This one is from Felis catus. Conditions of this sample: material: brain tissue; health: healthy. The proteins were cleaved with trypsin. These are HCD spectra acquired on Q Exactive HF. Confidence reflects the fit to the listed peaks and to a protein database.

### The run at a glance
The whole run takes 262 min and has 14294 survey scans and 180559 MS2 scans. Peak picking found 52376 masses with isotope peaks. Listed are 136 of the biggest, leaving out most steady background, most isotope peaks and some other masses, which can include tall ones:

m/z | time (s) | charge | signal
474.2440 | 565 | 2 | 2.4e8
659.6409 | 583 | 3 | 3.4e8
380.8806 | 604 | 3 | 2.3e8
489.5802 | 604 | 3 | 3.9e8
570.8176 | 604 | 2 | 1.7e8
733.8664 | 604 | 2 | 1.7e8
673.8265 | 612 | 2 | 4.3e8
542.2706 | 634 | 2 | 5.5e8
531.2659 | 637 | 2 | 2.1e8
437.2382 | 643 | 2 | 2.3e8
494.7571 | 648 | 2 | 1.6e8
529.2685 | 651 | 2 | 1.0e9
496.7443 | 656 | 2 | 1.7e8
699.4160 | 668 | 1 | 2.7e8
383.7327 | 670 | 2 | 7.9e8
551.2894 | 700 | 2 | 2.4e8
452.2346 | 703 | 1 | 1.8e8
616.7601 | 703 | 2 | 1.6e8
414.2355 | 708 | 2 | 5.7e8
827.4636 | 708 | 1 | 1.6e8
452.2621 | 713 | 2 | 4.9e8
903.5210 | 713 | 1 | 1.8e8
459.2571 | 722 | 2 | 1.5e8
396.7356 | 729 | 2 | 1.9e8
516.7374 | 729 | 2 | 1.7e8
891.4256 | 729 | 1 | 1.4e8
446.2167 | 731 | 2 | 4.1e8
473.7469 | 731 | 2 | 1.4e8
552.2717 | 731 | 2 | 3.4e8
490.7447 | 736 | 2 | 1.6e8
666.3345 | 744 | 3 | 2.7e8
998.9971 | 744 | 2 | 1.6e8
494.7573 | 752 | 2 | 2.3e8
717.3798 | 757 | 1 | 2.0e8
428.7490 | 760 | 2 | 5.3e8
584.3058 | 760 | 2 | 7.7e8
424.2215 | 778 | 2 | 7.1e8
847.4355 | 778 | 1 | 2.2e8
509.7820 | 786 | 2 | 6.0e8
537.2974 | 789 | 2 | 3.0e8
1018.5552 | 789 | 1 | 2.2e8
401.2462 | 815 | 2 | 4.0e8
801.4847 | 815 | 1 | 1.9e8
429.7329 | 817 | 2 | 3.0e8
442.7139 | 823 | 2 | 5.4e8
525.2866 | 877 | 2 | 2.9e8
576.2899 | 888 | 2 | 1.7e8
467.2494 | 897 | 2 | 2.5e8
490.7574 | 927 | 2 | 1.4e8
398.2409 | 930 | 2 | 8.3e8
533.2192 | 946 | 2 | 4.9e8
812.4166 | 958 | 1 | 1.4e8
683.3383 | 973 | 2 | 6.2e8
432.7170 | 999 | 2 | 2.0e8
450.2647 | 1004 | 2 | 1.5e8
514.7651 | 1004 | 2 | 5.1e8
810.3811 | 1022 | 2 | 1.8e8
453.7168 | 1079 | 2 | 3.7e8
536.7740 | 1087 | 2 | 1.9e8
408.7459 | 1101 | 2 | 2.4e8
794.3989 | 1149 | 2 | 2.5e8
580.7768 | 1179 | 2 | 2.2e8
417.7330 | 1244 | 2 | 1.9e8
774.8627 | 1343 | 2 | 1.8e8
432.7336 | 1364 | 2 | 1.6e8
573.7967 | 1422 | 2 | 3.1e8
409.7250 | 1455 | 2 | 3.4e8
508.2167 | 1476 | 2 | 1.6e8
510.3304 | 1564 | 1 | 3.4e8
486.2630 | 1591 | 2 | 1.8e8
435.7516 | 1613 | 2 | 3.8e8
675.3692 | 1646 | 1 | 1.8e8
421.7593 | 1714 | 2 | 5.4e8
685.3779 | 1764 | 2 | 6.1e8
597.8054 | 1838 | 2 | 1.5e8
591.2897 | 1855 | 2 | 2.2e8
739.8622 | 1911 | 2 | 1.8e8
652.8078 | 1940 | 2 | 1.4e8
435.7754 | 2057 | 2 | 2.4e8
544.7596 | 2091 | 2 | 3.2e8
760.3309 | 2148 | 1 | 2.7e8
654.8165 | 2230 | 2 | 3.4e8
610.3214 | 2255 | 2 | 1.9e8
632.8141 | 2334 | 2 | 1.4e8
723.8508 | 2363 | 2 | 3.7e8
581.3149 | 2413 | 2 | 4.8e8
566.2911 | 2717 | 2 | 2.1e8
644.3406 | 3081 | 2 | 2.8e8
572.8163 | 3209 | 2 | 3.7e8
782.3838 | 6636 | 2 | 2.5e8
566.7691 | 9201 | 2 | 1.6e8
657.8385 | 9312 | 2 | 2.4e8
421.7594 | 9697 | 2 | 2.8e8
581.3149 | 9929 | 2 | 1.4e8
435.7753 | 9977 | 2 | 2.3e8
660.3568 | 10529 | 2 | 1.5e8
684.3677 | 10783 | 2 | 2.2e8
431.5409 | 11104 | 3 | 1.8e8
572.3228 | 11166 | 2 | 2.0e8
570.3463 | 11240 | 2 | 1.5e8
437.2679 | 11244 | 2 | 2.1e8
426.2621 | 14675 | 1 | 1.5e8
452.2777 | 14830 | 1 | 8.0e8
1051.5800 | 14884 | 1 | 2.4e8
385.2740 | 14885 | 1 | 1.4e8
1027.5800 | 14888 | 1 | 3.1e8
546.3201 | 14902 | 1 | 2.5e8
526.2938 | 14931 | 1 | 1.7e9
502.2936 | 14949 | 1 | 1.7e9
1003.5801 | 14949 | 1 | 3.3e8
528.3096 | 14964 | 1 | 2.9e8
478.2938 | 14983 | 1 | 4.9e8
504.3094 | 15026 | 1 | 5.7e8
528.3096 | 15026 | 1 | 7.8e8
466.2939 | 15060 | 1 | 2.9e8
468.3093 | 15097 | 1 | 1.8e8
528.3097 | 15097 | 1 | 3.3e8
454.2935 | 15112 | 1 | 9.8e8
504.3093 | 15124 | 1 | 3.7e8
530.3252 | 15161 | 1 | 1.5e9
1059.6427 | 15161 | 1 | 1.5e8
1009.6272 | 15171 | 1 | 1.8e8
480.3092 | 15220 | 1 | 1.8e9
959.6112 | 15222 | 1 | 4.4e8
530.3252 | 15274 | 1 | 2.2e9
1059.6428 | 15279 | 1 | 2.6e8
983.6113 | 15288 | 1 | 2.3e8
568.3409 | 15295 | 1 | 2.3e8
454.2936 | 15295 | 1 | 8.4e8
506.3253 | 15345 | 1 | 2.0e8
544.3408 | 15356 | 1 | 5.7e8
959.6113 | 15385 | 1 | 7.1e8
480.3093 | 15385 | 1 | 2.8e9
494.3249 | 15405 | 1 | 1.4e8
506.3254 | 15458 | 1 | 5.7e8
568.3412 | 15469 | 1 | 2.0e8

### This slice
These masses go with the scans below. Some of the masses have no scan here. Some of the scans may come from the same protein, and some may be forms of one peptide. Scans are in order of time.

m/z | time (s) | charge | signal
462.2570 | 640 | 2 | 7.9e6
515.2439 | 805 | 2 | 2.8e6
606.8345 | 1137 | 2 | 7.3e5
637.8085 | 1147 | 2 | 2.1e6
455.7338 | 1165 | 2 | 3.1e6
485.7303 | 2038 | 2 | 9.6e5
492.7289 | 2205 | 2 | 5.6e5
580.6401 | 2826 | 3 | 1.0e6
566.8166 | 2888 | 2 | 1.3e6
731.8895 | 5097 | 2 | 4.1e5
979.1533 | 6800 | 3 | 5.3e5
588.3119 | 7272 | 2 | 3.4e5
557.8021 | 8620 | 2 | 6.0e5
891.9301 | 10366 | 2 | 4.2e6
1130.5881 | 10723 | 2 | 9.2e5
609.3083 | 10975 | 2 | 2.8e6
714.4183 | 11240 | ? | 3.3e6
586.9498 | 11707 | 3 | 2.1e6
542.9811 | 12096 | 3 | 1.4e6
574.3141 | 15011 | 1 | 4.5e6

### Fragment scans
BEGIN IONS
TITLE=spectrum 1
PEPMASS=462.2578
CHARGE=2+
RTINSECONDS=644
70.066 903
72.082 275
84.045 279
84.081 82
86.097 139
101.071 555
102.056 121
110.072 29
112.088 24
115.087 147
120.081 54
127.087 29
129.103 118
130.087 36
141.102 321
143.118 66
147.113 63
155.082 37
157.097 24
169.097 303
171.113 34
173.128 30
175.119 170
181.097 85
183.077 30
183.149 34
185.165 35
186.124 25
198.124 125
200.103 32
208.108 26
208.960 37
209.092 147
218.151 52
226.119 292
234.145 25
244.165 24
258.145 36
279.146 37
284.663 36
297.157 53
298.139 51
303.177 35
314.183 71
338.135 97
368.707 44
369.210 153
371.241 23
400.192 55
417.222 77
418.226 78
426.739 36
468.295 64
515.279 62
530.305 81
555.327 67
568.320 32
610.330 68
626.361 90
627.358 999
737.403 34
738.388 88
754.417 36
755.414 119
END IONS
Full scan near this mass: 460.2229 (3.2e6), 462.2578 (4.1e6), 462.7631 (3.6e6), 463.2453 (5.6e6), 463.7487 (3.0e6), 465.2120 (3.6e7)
Fragment matches:
175.119,y1 +R
303.177,y2 +Q
417.222,y3 +N
530.305,y4 +L
627.358,y5 +P
314.183,y5++
755.414,y6 +Q
426.739,y7++ +P
169.097,b2 +AP
297.157,b3 +Q
400.192,y3-NH3
610.330,y5-NH3
738.388,y6-NH3
418.226,y7-NH3++
279.146,b3-H2O
141.102,a2
198.124,internal PQ-CO
226.119,internal PQ
70.066,imm(P)
84.045,imm(Q-NH3)
86.097,imm(L/I)
101.071,imm(Q)
112.088,imm(R-NH3)
ID: APQPLNQR (confidence 0.99)
Source protein: Alpha-carbonic anhydrase domain-containing protein (CA14, A0ABI8ABU2)

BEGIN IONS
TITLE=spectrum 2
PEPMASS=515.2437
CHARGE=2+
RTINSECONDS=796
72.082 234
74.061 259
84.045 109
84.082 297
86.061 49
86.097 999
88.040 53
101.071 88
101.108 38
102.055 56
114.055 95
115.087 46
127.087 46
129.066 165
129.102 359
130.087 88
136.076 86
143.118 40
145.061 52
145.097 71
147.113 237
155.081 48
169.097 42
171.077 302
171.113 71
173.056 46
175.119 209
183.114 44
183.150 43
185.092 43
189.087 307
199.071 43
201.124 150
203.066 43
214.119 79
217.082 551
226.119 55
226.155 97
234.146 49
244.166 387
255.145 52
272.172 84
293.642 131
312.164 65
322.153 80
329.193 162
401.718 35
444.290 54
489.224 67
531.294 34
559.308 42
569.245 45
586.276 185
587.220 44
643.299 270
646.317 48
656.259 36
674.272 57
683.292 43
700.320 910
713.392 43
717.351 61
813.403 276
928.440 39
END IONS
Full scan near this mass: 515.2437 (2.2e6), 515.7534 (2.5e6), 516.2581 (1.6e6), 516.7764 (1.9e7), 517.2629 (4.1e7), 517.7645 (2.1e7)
Fragment matches:
175.119,y1 +R
272.172,y2 +P
329.193,y3 +G
489.224,y4 +C[Carbamidomethyl]
586.276,y5 +P
293.642,y5++
643.299,y6 +G
322.153,y6++
700.320,y7 +G
813.403,y8 +L
928.440,y9 +D
217.082,b2 +TD
255.145,y2-NH3
312.164,y3-NH3
569.245,y5-NH3
199.071,b2-H2O
74.061,a1
189.087,a2
127.087,internal GP-CO
143.118,internal LG-CO
155.081,internal GP
171.113,internal LG
86.097,imm(L/I)
88.040,imm(D)
ID: TDLGGPC[Carbamidomethyl]GPR (confidence 0.99)
Source protein: Carbonyl reductase (NADPH) (CBR3, A0ABI8AHP1)

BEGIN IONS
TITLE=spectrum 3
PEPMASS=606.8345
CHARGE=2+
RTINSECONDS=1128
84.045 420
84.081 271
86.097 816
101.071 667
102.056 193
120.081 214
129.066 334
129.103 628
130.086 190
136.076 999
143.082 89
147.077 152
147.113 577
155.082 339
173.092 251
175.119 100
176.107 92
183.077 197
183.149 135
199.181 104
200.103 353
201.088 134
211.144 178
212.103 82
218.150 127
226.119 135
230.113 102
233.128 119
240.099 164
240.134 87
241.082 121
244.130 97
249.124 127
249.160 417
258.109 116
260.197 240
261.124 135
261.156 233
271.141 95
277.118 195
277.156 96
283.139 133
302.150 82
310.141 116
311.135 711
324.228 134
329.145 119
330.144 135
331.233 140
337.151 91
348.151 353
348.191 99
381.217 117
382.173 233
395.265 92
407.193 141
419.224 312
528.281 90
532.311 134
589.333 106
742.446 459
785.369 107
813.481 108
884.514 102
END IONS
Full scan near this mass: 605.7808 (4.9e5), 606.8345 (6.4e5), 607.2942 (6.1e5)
Fragment matches:
147.113,y1 +K
261.156,y2 +N
348.191,y3 +S
419.224,y4 +A
532.311,y5 +I
742.446,y7 +PL
813.481,y8 +A
884.514,y9 +A
201.088,b2 +EA
329.145,b3 +Q
129.103,y1-H2O
130.086,y1-NH3
244.130,y2-NH3
183.077,b2-H2O
311.135,b3-H2O
382.173,b4-H2O
102.056,a1
173.092,a2
240.134,internal AAP
271.141,internal AQA
324.228,internal PLI
395.265,internal APLI
84.045,imm(E-H2O)
84.081,imm(K-NH3)
86.097,imm(L/I)
101.071,imm(Q)
ID: EAQAAPLIASNK (confidence 0.99)
Source protein: EF-hand domain-containing protein (LPCAT2, A0ABI7VZE1)

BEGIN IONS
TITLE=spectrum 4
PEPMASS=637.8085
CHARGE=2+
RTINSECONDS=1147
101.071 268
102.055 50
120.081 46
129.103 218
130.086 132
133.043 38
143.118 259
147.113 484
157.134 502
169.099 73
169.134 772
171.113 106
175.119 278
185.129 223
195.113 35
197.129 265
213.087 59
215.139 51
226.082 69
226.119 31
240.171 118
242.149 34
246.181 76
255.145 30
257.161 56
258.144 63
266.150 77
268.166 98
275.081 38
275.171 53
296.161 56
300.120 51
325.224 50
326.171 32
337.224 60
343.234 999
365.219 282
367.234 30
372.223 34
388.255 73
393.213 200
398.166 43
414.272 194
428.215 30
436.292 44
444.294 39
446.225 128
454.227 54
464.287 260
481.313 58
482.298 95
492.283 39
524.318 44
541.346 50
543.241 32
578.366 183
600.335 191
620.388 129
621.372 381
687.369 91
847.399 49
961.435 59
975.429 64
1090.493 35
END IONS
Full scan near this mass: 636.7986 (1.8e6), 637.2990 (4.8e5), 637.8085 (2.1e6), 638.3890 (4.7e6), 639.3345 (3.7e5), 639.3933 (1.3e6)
Fragment matches:
147.113,y1 +K
275.171,y2 +Q
388.255,y3 +L
600.335,y5 +PD
687.369,y6 +S
847.399,y7 +C[Carbamidomethyl]
961.435,y8 +N
1090.493,y9 +E
185.129,b2 +AL
428.215,b4 +EN
129.103,y1-H2O
130.086,y1-NH3
257.161,y2-H2O
258.144,y2-NH3
296.161,b3-H2O
157.134,a2
300.120,internal SPD
326.171,internal PDL
454.227,internal PDLQ
101.071,imm(Q)
102.055,imm(E)
133.043,imm(C(cam))
ID: ALENC[Carbamidomethyl]SPDLQK (confidence 0.99)
Source protein: Carbonyl reductase (NADPH) (CBR3, A0ABI8AHP1)

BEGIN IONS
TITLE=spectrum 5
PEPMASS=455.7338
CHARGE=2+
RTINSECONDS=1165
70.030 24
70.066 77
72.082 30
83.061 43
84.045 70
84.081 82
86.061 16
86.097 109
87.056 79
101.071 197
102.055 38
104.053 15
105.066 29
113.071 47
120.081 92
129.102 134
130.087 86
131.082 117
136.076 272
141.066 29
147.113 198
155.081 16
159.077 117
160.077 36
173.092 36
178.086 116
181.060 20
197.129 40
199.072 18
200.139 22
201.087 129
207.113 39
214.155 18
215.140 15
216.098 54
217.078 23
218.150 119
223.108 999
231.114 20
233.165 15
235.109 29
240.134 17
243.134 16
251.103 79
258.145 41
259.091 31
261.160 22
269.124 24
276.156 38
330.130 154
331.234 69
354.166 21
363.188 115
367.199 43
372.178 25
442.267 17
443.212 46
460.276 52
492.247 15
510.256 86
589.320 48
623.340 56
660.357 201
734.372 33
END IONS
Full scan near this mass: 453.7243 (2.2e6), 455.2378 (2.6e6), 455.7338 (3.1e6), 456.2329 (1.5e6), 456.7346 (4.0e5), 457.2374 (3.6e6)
Fragment matches:
147.113,y1 +K
218.150,y2 +A
331.234,y3 +L
460.276,y4 +E
589.320,y5 +E
235.109,b2 +FS
129.102,y1-H2O
130.087,y1-NH3
200.139,y2-H2O
442.267,y4-H2O
207.113,a2
84.045,imm(E-H2O)
84.081,imm(K-NH3)
86.097,imm(L/I)
102.055,imm(E)
120.081,imm(F)
ID: FSSEELAK (confidence 0.99)
Source protein: LDL receptor related protein associated protein 1 (LRPAP1, A0ABI7ZB08)

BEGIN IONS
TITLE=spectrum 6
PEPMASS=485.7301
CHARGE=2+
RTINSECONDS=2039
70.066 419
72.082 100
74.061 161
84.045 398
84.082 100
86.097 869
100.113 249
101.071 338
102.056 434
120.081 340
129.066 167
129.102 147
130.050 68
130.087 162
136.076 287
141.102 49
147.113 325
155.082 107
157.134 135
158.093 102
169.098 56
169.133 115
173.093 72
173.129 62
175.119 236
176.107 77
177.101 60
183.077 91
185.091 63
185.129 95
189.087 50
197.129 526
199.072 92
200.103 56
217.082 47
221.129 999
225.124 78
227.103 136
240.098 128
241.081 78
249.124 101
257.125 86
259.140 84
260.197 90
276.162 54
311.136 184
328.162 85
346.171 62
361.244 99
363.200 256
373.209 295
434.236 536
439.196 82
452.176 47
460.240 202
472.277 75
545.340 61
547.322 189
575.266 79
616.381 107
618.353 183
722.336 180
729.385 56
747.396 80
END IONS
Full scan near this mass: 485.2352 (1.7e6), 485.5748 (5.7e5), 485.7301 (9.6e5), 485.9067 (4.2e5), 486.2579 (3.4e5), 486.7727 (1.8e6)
Fragment matches:
147.113,y1 +K
373.209,y3 +PE
460.240,y4 +S
575.266,y5 +D
722.336,y6 +F
249.124,b2 +TF
129.102,y1-H2O
130.087,y1-NH3
74.061,a1
221.129,a2
70.066,imm(P)
84.045,imm(E-H2O)
84.082,imm(K-NH3)
102.056,imm(E)
120.081,imm(F)
ID: TFFDSPEK (confidence 0.99)
Source protein: NADH dehydrogenase [ubiquinone] 1 beta subcomplex subunit 5, mitochondrial (A0ABI7XVY1)
Further peaks fit a co-eluting peptide: EAQQYSEALASTR (3+), giving y1 175.119, y3 363.200, y4 434.236, y5 547.322, y6 618.353, y7 747.396

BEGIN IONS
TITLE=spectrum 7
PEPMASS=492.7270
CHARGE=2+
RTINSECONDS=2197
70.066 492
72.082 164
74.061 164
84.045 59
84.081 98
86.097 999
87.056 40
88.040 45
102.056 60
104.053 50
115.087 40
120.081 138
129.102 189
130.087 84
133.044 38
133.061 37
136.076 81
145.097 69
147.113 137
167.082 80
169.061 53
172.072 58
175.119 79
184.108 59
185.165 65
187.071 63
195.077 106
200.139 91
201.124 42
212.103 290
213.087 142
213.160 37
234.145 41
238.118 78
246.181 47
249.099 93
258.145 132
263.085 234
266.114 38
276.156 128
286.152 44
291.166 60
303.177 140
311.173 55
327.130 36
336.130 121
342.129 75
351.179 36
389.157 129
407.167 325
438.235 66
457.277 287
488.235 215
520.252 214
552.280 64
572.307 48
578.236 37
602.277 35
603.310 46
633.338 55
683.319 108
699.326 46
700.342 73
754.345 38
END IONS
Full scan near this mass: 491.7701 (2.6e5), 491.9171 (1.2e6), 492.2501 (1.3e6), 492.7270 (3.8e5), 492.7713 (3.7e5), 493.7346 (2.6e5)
Fragment matches:
147.113,y1 +K
234.145,y2 +S
291.166,y3 +G
438.235,y4 +F
552.280,y5 +N
683.319,y6 +M
129.102,y1-H2O
130.087,y1-NH3
213.087,b2-H2O
102.056,a1
74.061,imm(T)
84.081,imm(K-NH3)
87.056,imm(N)
104.053,imm(M)
120.081,imm(F)
ID: [Acetyl]-STAMNFGSK (confidence 0.90)
Source protein: Cytochrome c oxidase assembly protein COX19 (COX19, A0ABI7W9V8)

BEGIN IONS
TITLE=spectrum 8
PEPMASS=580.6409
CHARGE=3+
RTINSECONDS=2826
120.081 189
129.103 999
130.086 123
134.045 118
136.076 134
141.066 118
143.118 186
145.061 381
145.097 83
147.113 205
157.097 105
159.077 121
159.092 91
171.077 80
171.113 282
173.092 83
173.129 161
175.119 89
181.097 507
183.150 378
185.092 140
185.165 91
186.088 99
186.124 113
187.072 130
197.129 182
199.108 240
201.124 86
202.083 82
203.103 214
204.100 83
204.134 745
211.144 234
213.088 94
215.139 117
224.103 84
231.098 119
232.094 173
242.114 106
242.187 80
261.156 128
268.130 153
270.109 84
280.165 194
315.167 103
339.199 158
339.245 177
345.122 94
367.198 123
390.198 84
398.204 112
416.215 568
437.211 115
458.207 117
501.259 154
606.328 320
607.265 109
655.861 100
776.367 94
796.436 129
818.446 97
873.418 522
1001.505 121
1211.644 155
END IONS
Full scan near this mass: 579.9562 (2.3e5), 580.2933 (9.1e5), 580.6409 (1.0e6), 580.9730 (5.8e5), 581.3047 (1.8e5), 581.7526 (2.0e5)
Fragment matches:
147.113,y1 +K
204.134,y2 +G
416.215,y4 +PN[Deamidated]
776.367,y7 +SC[Carbamidomethyl]I
873.418,y8 +P
437.211,y8++
1001.505,y9 +K
501.259,y9++
1211.644,y11 +PI
606.328,y11++
655.861,y12++ +V
145.061,b2 +SG
232.094,b3 +S
129.103,y1-H2O
130.086,y1-NH3
186.124,y2-H2O
398.204,y4-H2O
204.100,a3
224.103,internal GSP-H2O
242.114,internal GSP
270.109,internal PN[Deamidated]G
345.122,internal PSC[Carbamidomethyl]
458.207,internal PSC[Carbamidomethyl]I
ID: SGSPTVPIKPSC[Carbamidomethyl]IPN[Deamidated]GK (confidence 0.99)
Source protein: calcium/calmodulin-dependent protein kinase (CAMK2D, A0ABI7XFW5)

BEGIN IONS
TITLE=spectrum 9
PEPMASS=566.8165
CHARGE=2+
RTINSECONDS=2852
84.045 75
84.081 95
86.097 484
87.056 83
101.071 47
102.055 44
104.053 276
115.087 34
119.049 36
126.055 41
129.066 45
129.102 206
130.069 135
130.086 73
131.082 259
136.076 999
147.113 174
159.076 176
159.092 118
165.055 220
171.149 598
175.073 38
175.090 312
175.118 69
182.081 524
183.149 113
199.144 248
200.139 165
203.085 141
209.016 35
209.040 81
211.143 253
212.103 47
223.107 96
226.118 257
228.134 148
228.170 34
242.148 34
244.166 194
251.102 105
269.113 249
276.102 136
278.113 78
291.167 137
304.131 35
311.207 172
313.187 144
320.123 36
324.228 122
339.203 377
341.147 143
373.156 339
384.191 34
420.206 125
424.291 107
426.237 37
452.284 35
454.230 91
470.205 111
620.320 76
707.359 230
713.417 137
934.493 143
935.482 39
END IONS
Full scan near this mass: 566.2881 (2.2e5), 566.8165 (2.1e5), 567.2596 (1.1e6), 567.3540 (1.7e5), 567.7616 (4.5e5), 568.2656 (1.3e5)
Fragment matches:
147.113,y1 +K
291.167,y3 +GS
420.206,y4 +E
620.320,y6 +SL
707.359,y7 +S
934.493,y9 +NI
199.144,b2 +VV
313.187,b3 +N
713.417,b7
129.102,y1-H2O
130.086,y1-NH3
171.149,a2
84.045,imm(E-H2O)
84.081,imm(K-NH3)
86.097,imm(L/I)
87.056,imm(N)
102.055,imm(E)
ID: VVNISSLEGSK (confidence 0.99)
Source protein: Carbonyl reductase (NADPH) (CBR3, A0ABI8AHP1)

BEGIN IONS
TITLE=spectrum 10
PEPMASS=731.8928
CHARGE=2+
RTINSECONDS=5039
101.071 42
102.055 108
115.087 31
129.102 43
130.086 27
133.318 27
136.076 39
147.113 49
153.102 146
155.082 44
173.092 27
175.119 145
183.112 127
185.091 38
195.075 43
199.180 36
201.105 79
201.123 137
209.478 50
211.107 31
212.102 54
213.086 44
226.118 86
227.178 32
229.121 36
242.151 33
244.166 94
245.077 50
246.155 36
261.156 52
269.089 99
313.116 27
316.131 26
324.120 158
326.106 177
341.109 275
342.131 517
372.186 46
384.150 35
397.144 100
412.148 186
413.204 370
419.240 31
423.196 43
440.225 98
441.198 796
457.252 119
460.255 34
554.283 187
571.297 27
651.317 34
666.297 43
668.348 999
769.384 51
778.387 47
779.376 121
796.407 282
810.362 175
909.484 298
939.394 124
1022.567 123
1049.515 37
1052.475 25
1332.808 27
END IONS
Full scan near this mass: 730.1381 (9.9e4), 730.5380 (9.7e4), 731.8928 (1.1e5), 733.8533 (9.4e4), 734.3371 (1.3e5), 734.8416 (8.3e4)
Fragment matches:
175.119,y1 +R
246.155,y2 +A
457.252,y4 +PN
571.297,y5 +N
668.348,y6 +P
796.407,y7 +Q
909.484,y8 +L
1022.567,y9 +L
213.086,b2 +[Gln->pyro-Glu]-QT
342.131,b3 +E
441.198,b4 +V
554.283,b5 +L
440.225,y4-NH3
651.317,y6-NH3
779.376,y7-NH3
195.075,b2-H2O
324.120,b3-H2O
185.091,a2
413.204,a4
199.180,internal LL-CO
201.123,internal EV-CO
211.107,internal EV-H2O
212.102,internal PN
226.118,internal QP
227.178,internal LL
229.121,internal EV
242.151,internal LQ
423.196,internal PNPN
101.071,imm(Q)
102.055,imm(E)
ID: [Gln->pyro-Glu]-QTEVLLQPNPNAR (confidence 0.99)
Source protein: Endophilin-B1 (SH3GLB1, A0ABI7YU88)

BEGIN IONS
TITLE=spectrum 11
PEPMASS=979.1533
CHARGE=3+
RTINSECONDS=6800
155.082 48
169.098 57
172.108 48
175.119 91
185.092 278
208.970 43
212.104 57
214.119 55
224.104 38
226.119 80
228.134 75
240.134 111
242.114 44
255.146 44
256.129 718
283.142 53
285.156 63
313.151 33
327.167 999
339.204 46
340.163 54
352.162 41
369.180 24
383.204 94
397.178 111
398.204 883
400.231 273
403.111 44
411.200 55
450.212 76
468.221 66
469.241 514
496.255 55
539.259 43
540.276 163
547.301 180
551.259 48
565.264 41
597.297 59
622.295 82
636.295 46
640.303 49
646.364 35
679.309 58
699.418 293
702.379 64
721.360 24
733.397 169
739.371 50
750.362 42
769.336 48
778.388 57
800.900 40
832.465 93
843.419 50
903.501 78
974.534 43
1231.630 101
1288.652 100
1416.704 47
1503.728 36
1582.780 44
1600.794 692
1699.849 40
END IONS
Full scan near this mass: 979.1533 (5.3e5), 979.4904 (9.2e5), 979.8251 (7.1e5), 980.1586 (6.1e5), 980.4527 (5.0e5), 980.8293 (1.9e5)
Fragment matches:
175.119,y1 +R
400.231,y4 +PGA
547.301,y5 +F
646.364,y6 +V
733.397,y7 +S
832.465,y8 +V
903.501,y9 +A
974.534,y10 +A
1231.630,y12 +PC[Carbamidomethyl]
1288.652,y13 +G
1416.704,y15 +GA
1503.728,y16 +S
1600.794,y17 +P
800.900,y17++
1699.849,y18 +V
185.092,b2 +[Acetyl]-AA
256.129,b3 +A
327.167,b4 +A
398.204,b5 +A
469.241,b6 +A
540.276,b7 +A
597.297,b8 +G
383.204,y4-NH3
1582.780,y17-H2O
228.134,a3
155.082,internal GP
212.104,internal GPG
214.119,internal AAA
224.104,internal PSG-H2O
226.119,internal AGP
242.114,internal PSG
283.142,internal AGPG
285.156,internal AAAA
313.151,internal PSGA
340.163,internal PGAGG
411.200,internal PGAGGA
ID: [Acetyl]-AAAAAAAGPGAGGAGTAVPSGAGPC[Carbamidomethyl]AAVSVFPGAR (confidence 0.99)
Source protein: Histone-arginine methyltransferase CARM1 (CARM1, A0ABI8ALC8)

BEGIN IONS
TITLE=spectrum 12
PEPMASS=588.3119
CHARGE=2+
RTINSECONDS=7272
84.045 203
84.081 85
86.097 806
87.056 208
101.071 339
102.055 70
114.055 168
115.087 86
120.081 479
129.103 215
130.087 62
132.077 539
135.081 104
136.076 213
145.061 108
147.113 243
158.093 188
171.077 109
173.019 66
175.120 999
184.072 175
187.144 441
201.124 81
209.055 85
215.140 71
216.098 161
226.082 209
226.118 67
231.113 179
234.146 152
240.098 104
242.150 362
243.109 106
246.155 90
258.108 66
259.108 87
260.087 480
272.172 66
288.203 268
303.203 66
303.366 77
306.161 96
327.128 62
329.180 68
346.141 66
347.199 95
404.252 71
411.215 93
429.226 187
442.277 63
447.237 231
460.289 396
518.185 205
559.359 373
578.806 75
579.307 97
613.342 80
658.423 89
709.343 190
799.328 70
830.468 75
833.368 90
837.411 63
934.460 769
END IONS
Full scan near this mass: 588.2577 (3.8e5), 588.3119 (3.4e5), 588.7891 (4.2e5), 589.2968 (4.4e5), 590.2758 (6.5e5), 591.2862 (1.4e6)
Fragment matches:
175.120,y1 +R
246.155,y2 +A
347.199,y3 +T
460.289,y4 +L
559.359,y5 +V
658.423,y6 +V
830.468,y8 +GD
259.108,b2 +[Gln->pyro-Glu]-QF
346.141,b3 +S
518.185,b5 +GD
158.093,y1-NH3
442.277,y4-H2O
84.045,a1
231.113,a2
579.307,p-H2O++
260.087,internal SGD
86.097,imm(L/I)
101.071,imm(Q)
120.081,imm(F)
ID: [Gln->pyro-Glu]-QFSGDVVLTAR (confidence 0.99)
Source protein: Carbonyl reductase (NADPH) (CBR3, A0ABI8AHP1)

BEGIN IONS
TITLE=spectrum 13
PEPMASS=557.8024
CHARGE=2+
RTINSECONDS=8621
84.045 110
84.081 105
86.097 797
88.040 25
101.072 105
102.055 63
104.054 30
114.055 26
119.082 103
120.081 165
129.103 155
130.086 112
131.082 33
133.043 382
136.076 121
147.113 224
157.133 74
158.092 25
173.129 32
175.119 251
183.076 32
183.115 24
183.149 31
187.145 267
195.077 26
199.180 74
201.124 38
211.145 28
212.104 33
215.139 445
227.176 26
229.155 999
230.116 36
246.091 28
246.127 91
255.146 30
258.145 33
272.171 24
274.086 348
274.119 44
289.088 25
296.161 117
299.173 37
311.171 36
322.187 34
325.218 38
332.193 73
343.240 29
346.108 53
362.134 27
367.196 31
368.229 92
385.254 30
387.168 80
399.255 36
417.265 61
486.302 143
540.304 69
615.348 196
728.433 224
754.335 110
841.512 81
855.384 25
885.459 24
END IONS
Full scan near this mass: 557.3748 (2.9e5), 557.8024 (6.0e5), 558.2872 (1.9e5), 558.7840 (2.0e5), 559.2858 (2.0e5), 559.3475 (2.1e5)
Fragment matches:
175.119,y1 +R
385.254,y3 +PI
486.302,y4 +T
615.348,y5 +E
728.433,y6 +L
841.512,y7 +L
114.055,b1 +[Acetyl]-A
274.086,b2 +C[Carbamidomethyl]
387.168,b3 +L
158.092,y1-NH3
368.229,y3-NH3
299.173,y5-H2O++
246.091,a2
84.045,imm(E-H2O)
86.097,imm(L/I)
102.055,imm(E)
133.043,imm(C(cam))
ID: [Acetyl]-AC[Carbamidomethyl]LLETPIR (confidence 0.99)
Source protein: Armadillo repeat-containing protein 8 (ARMC8, A0ABI7Y7V2)

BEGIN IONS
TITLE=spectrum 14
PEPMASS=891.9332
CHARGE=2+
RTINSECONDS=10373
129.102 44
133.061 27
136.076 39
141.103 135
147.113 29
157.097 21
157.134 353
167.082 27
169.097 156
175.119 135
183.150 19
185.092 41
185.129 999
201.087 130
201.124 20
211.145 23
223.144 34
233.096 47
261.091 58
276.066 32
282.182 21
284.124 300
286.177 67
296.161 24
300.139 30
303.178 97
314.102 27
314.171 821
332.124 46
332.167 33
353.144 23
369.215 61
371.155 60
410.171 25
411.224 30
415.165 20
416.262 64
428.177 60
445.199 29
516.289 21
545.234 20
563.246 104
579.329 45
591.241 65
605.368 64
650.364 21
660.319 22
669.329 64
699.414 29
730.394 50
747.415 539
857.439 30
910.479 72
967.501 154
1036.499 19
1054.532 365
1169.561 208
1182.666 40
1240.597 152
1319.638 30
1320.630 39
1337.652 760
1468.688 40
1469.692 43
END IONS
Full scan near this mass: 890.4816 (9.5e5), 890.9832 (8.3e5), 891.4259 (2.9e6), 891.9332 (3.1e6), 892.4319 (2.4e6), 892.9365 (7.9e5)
Fragment matches: nothing assigned
ID: no reliable match
Seems to contain ions of: LAEMPADSGYPAYLGAR (2+), giving y1 175.119, b2 185.129, y3 303.178, b3 314.171, y4 416.262, y5 579.329, y6 650.364, y7 747.415, y8 910.479, y9 967.501, y10 1054.532, y11 1169.561, y12 1240.597, y13 1337.652, y14 1468.688

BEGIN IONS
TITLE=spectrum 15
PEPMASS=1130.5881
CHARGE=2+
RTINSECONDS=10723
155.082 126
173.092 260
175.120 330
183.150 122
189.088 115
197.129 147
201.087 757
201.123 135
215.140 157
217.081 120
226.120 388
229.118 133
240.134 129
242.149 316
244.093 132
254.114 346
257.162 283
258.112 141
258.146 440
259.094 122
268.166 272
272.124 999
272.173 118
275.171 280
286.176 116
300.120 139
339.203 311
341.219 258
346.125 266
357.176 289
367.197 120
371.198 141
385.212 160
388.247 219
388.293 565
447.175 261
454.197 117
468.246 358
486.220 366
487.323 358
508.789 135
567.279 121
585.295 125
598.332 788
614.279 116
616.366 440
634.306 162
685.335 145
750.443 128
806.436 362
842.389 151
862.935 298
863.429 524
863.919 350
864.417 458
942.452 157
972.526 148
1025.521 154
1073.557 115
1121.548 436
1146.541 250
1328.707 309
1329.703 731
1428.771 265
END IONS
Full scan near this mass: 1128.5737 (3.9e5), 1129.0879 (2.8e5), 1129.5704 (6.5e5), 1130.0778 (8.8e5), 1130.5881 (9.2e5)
Fragment matches: nothing assigned
ID: no confident match

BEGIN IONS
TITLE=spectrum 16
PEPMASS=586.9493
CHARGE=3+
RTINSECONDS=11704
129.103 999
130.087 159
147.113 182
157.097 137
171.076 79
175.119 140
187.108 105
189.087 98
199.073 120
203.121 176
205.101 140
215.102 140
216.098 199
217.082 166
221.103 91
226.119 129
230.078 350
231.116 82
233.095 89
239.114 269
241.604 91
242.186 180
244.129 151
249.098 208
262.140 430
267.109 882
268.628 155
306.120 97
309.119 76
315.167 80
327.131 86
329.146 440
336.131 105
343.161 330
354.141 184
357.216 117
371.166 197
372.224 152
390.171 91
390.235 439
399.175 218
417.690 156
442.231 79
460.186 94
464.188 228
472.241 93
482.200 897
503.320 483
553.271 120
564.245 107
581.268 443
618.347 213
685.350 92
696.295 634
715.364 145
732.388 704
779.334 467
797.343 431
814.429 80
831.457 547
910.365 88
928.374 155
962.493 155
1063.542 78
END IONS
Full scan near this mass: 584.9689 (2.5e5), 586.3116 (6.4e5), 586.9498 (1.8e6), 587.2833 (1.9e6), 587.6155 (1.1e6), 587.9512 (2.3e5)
Fragment matches:
147.113,y1 +K
262.140,y2 +D
390.235,y3 +K
503.320,y4 +L
618.347,y5 +D
732.388,y6 +N
831.457,y7 +V
962.493,y8 +M
1063.542,y9 +T
267.109,b2 +HE
354.141,b3 +S
482.200,b4 +Q
241.604,b4++
581.268,b5 +V
696.295,b6 +D
797.343,b7 +T
399.175,b7++
129.103,y1-H2O
130.087,y1-NH3
244.129,y2-H2O
372.224,y3-H2O
187.108,y3-NH3++
715.364,y6-NH3
814.429,y7-NH3
249.098,b2-H2O
336.131,b3-H2O
464.188,b4-H2O
564.245,b5-NH3
779.334,b7-H2O
390.171,b7-H2O++
910.365,b8-H2O
239.114,a2
553.271,a5
189.087,internal ES-CO
199.073,internal ES-H2O
203.121,internal MV-CO
205.101,internal TM-CO
215.102,internal VD
216.098,internal SQ
217.082,internal ES
230.078,internal ND
231.116,internal MV
233.095,internal TM
242.186,internal LK
315.167,internal SQV
329.146,internal VND
343.161,internal QVD
357.216,internal DLK
442.231,internal VNDL
460.186,internal MVND
472.241,internal DLKD
ID: HESQVDTMVNDLKDK (confidence 0.99)
Source protein: Receptor expression-enhancing protein (REEP5, A0ABI7Z3W8)

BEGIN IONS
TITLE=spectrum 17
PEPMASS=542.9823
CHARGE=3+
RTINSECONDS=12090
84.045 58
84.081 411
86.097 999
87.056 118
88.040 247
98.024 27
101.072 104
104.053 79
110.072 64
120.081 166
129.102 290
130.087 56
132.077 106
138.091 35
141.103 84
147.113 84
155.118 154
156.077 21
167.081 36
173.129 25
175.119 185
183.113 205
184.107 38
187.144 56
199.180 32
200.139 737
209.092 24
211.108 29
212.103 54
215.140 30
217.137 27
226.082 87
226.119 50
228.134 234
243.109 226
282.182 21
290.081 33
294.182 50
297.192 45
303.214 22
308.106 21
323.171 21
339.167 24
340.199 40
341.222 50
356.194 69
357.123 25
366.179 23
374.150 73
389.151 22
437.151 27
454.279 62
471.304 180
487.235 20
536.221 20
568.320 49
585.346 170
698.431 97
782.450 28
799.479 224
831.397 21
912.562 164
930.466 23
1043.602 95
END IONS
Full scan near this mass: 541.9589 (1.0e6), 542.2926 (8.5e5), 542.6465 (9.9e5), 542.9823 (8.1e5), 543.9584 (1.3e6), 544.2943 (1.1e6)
Fragment matches: nothing assigned
ID: unassigned

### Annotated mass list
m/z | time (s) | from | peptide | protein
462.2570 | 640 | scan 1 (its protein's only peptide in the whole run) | APQPLNQR | CA14 (rests on one peptide)
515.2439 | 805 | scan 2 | TDLGGPC[Carbamidomethyl]GPR | CBR3
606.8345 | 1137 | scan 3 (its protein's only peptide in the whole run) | EAQAAPLIASNK | LPCAT2 (rests on one peptide)
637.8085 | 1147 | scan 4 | ALENC[Carbamidomethyl]SPDLQK | CBR3
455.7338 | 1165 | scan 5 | FSSEELAK | LRPAP1
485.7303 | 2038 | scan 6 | TFFDSPEK | NADH dehydrogenase [ubiquinone] 1 beta subcomplex subunit 5, mitochondrial (A0ABI7XVY1)
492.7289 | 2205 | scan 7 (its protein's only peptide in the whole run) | [Acetyl]-STAMNFGSK | COX19 (rests on one peptide)
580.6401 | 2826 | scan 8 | SGSPTVPIKPSC[Carbamidomethyl]IPN[Deamidated]GK | CAMK2D
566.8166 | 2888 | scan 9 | VVNISSLEGSK | CBR3
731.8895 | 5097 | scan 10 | [Gln->pyro-Glu]-QTEVLLQPNPNAR | SH3GLB1
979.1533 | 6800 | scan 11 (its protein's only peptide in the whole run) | [Acetyl]-AAAAAAAGPGAGGAGTAVPSGAGPC[Carbamidomethyl]AAVSVFPGAR | CARM1 (rests on one peptide)
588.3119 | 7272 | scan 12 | [Gln->pyro-Glu]-QFSGDVVLTAR | CBR3
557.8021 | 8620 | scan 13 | [Acetyl]-AC[Carbamidomethyl]LLETPIR | ARMC8
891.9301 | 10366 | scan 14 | not assigned | -
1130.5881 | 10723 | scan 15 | not assigned | -
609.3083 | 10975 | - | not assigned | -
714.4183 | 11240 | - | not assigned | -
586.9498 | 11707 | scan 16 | HESQVDTMVNDLKDK | REEP5
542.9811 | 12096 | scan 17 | not assigned | -
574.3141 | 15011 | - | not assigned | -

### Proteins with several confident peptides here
- Scans 2, 4, 9 and 12: 4 peptides of Carbonyl reductase (NADPH) (CBR3, A0ABI8AHP1). These scans cover residues 28-38, 135-156 and 233-242 of its 277 residues.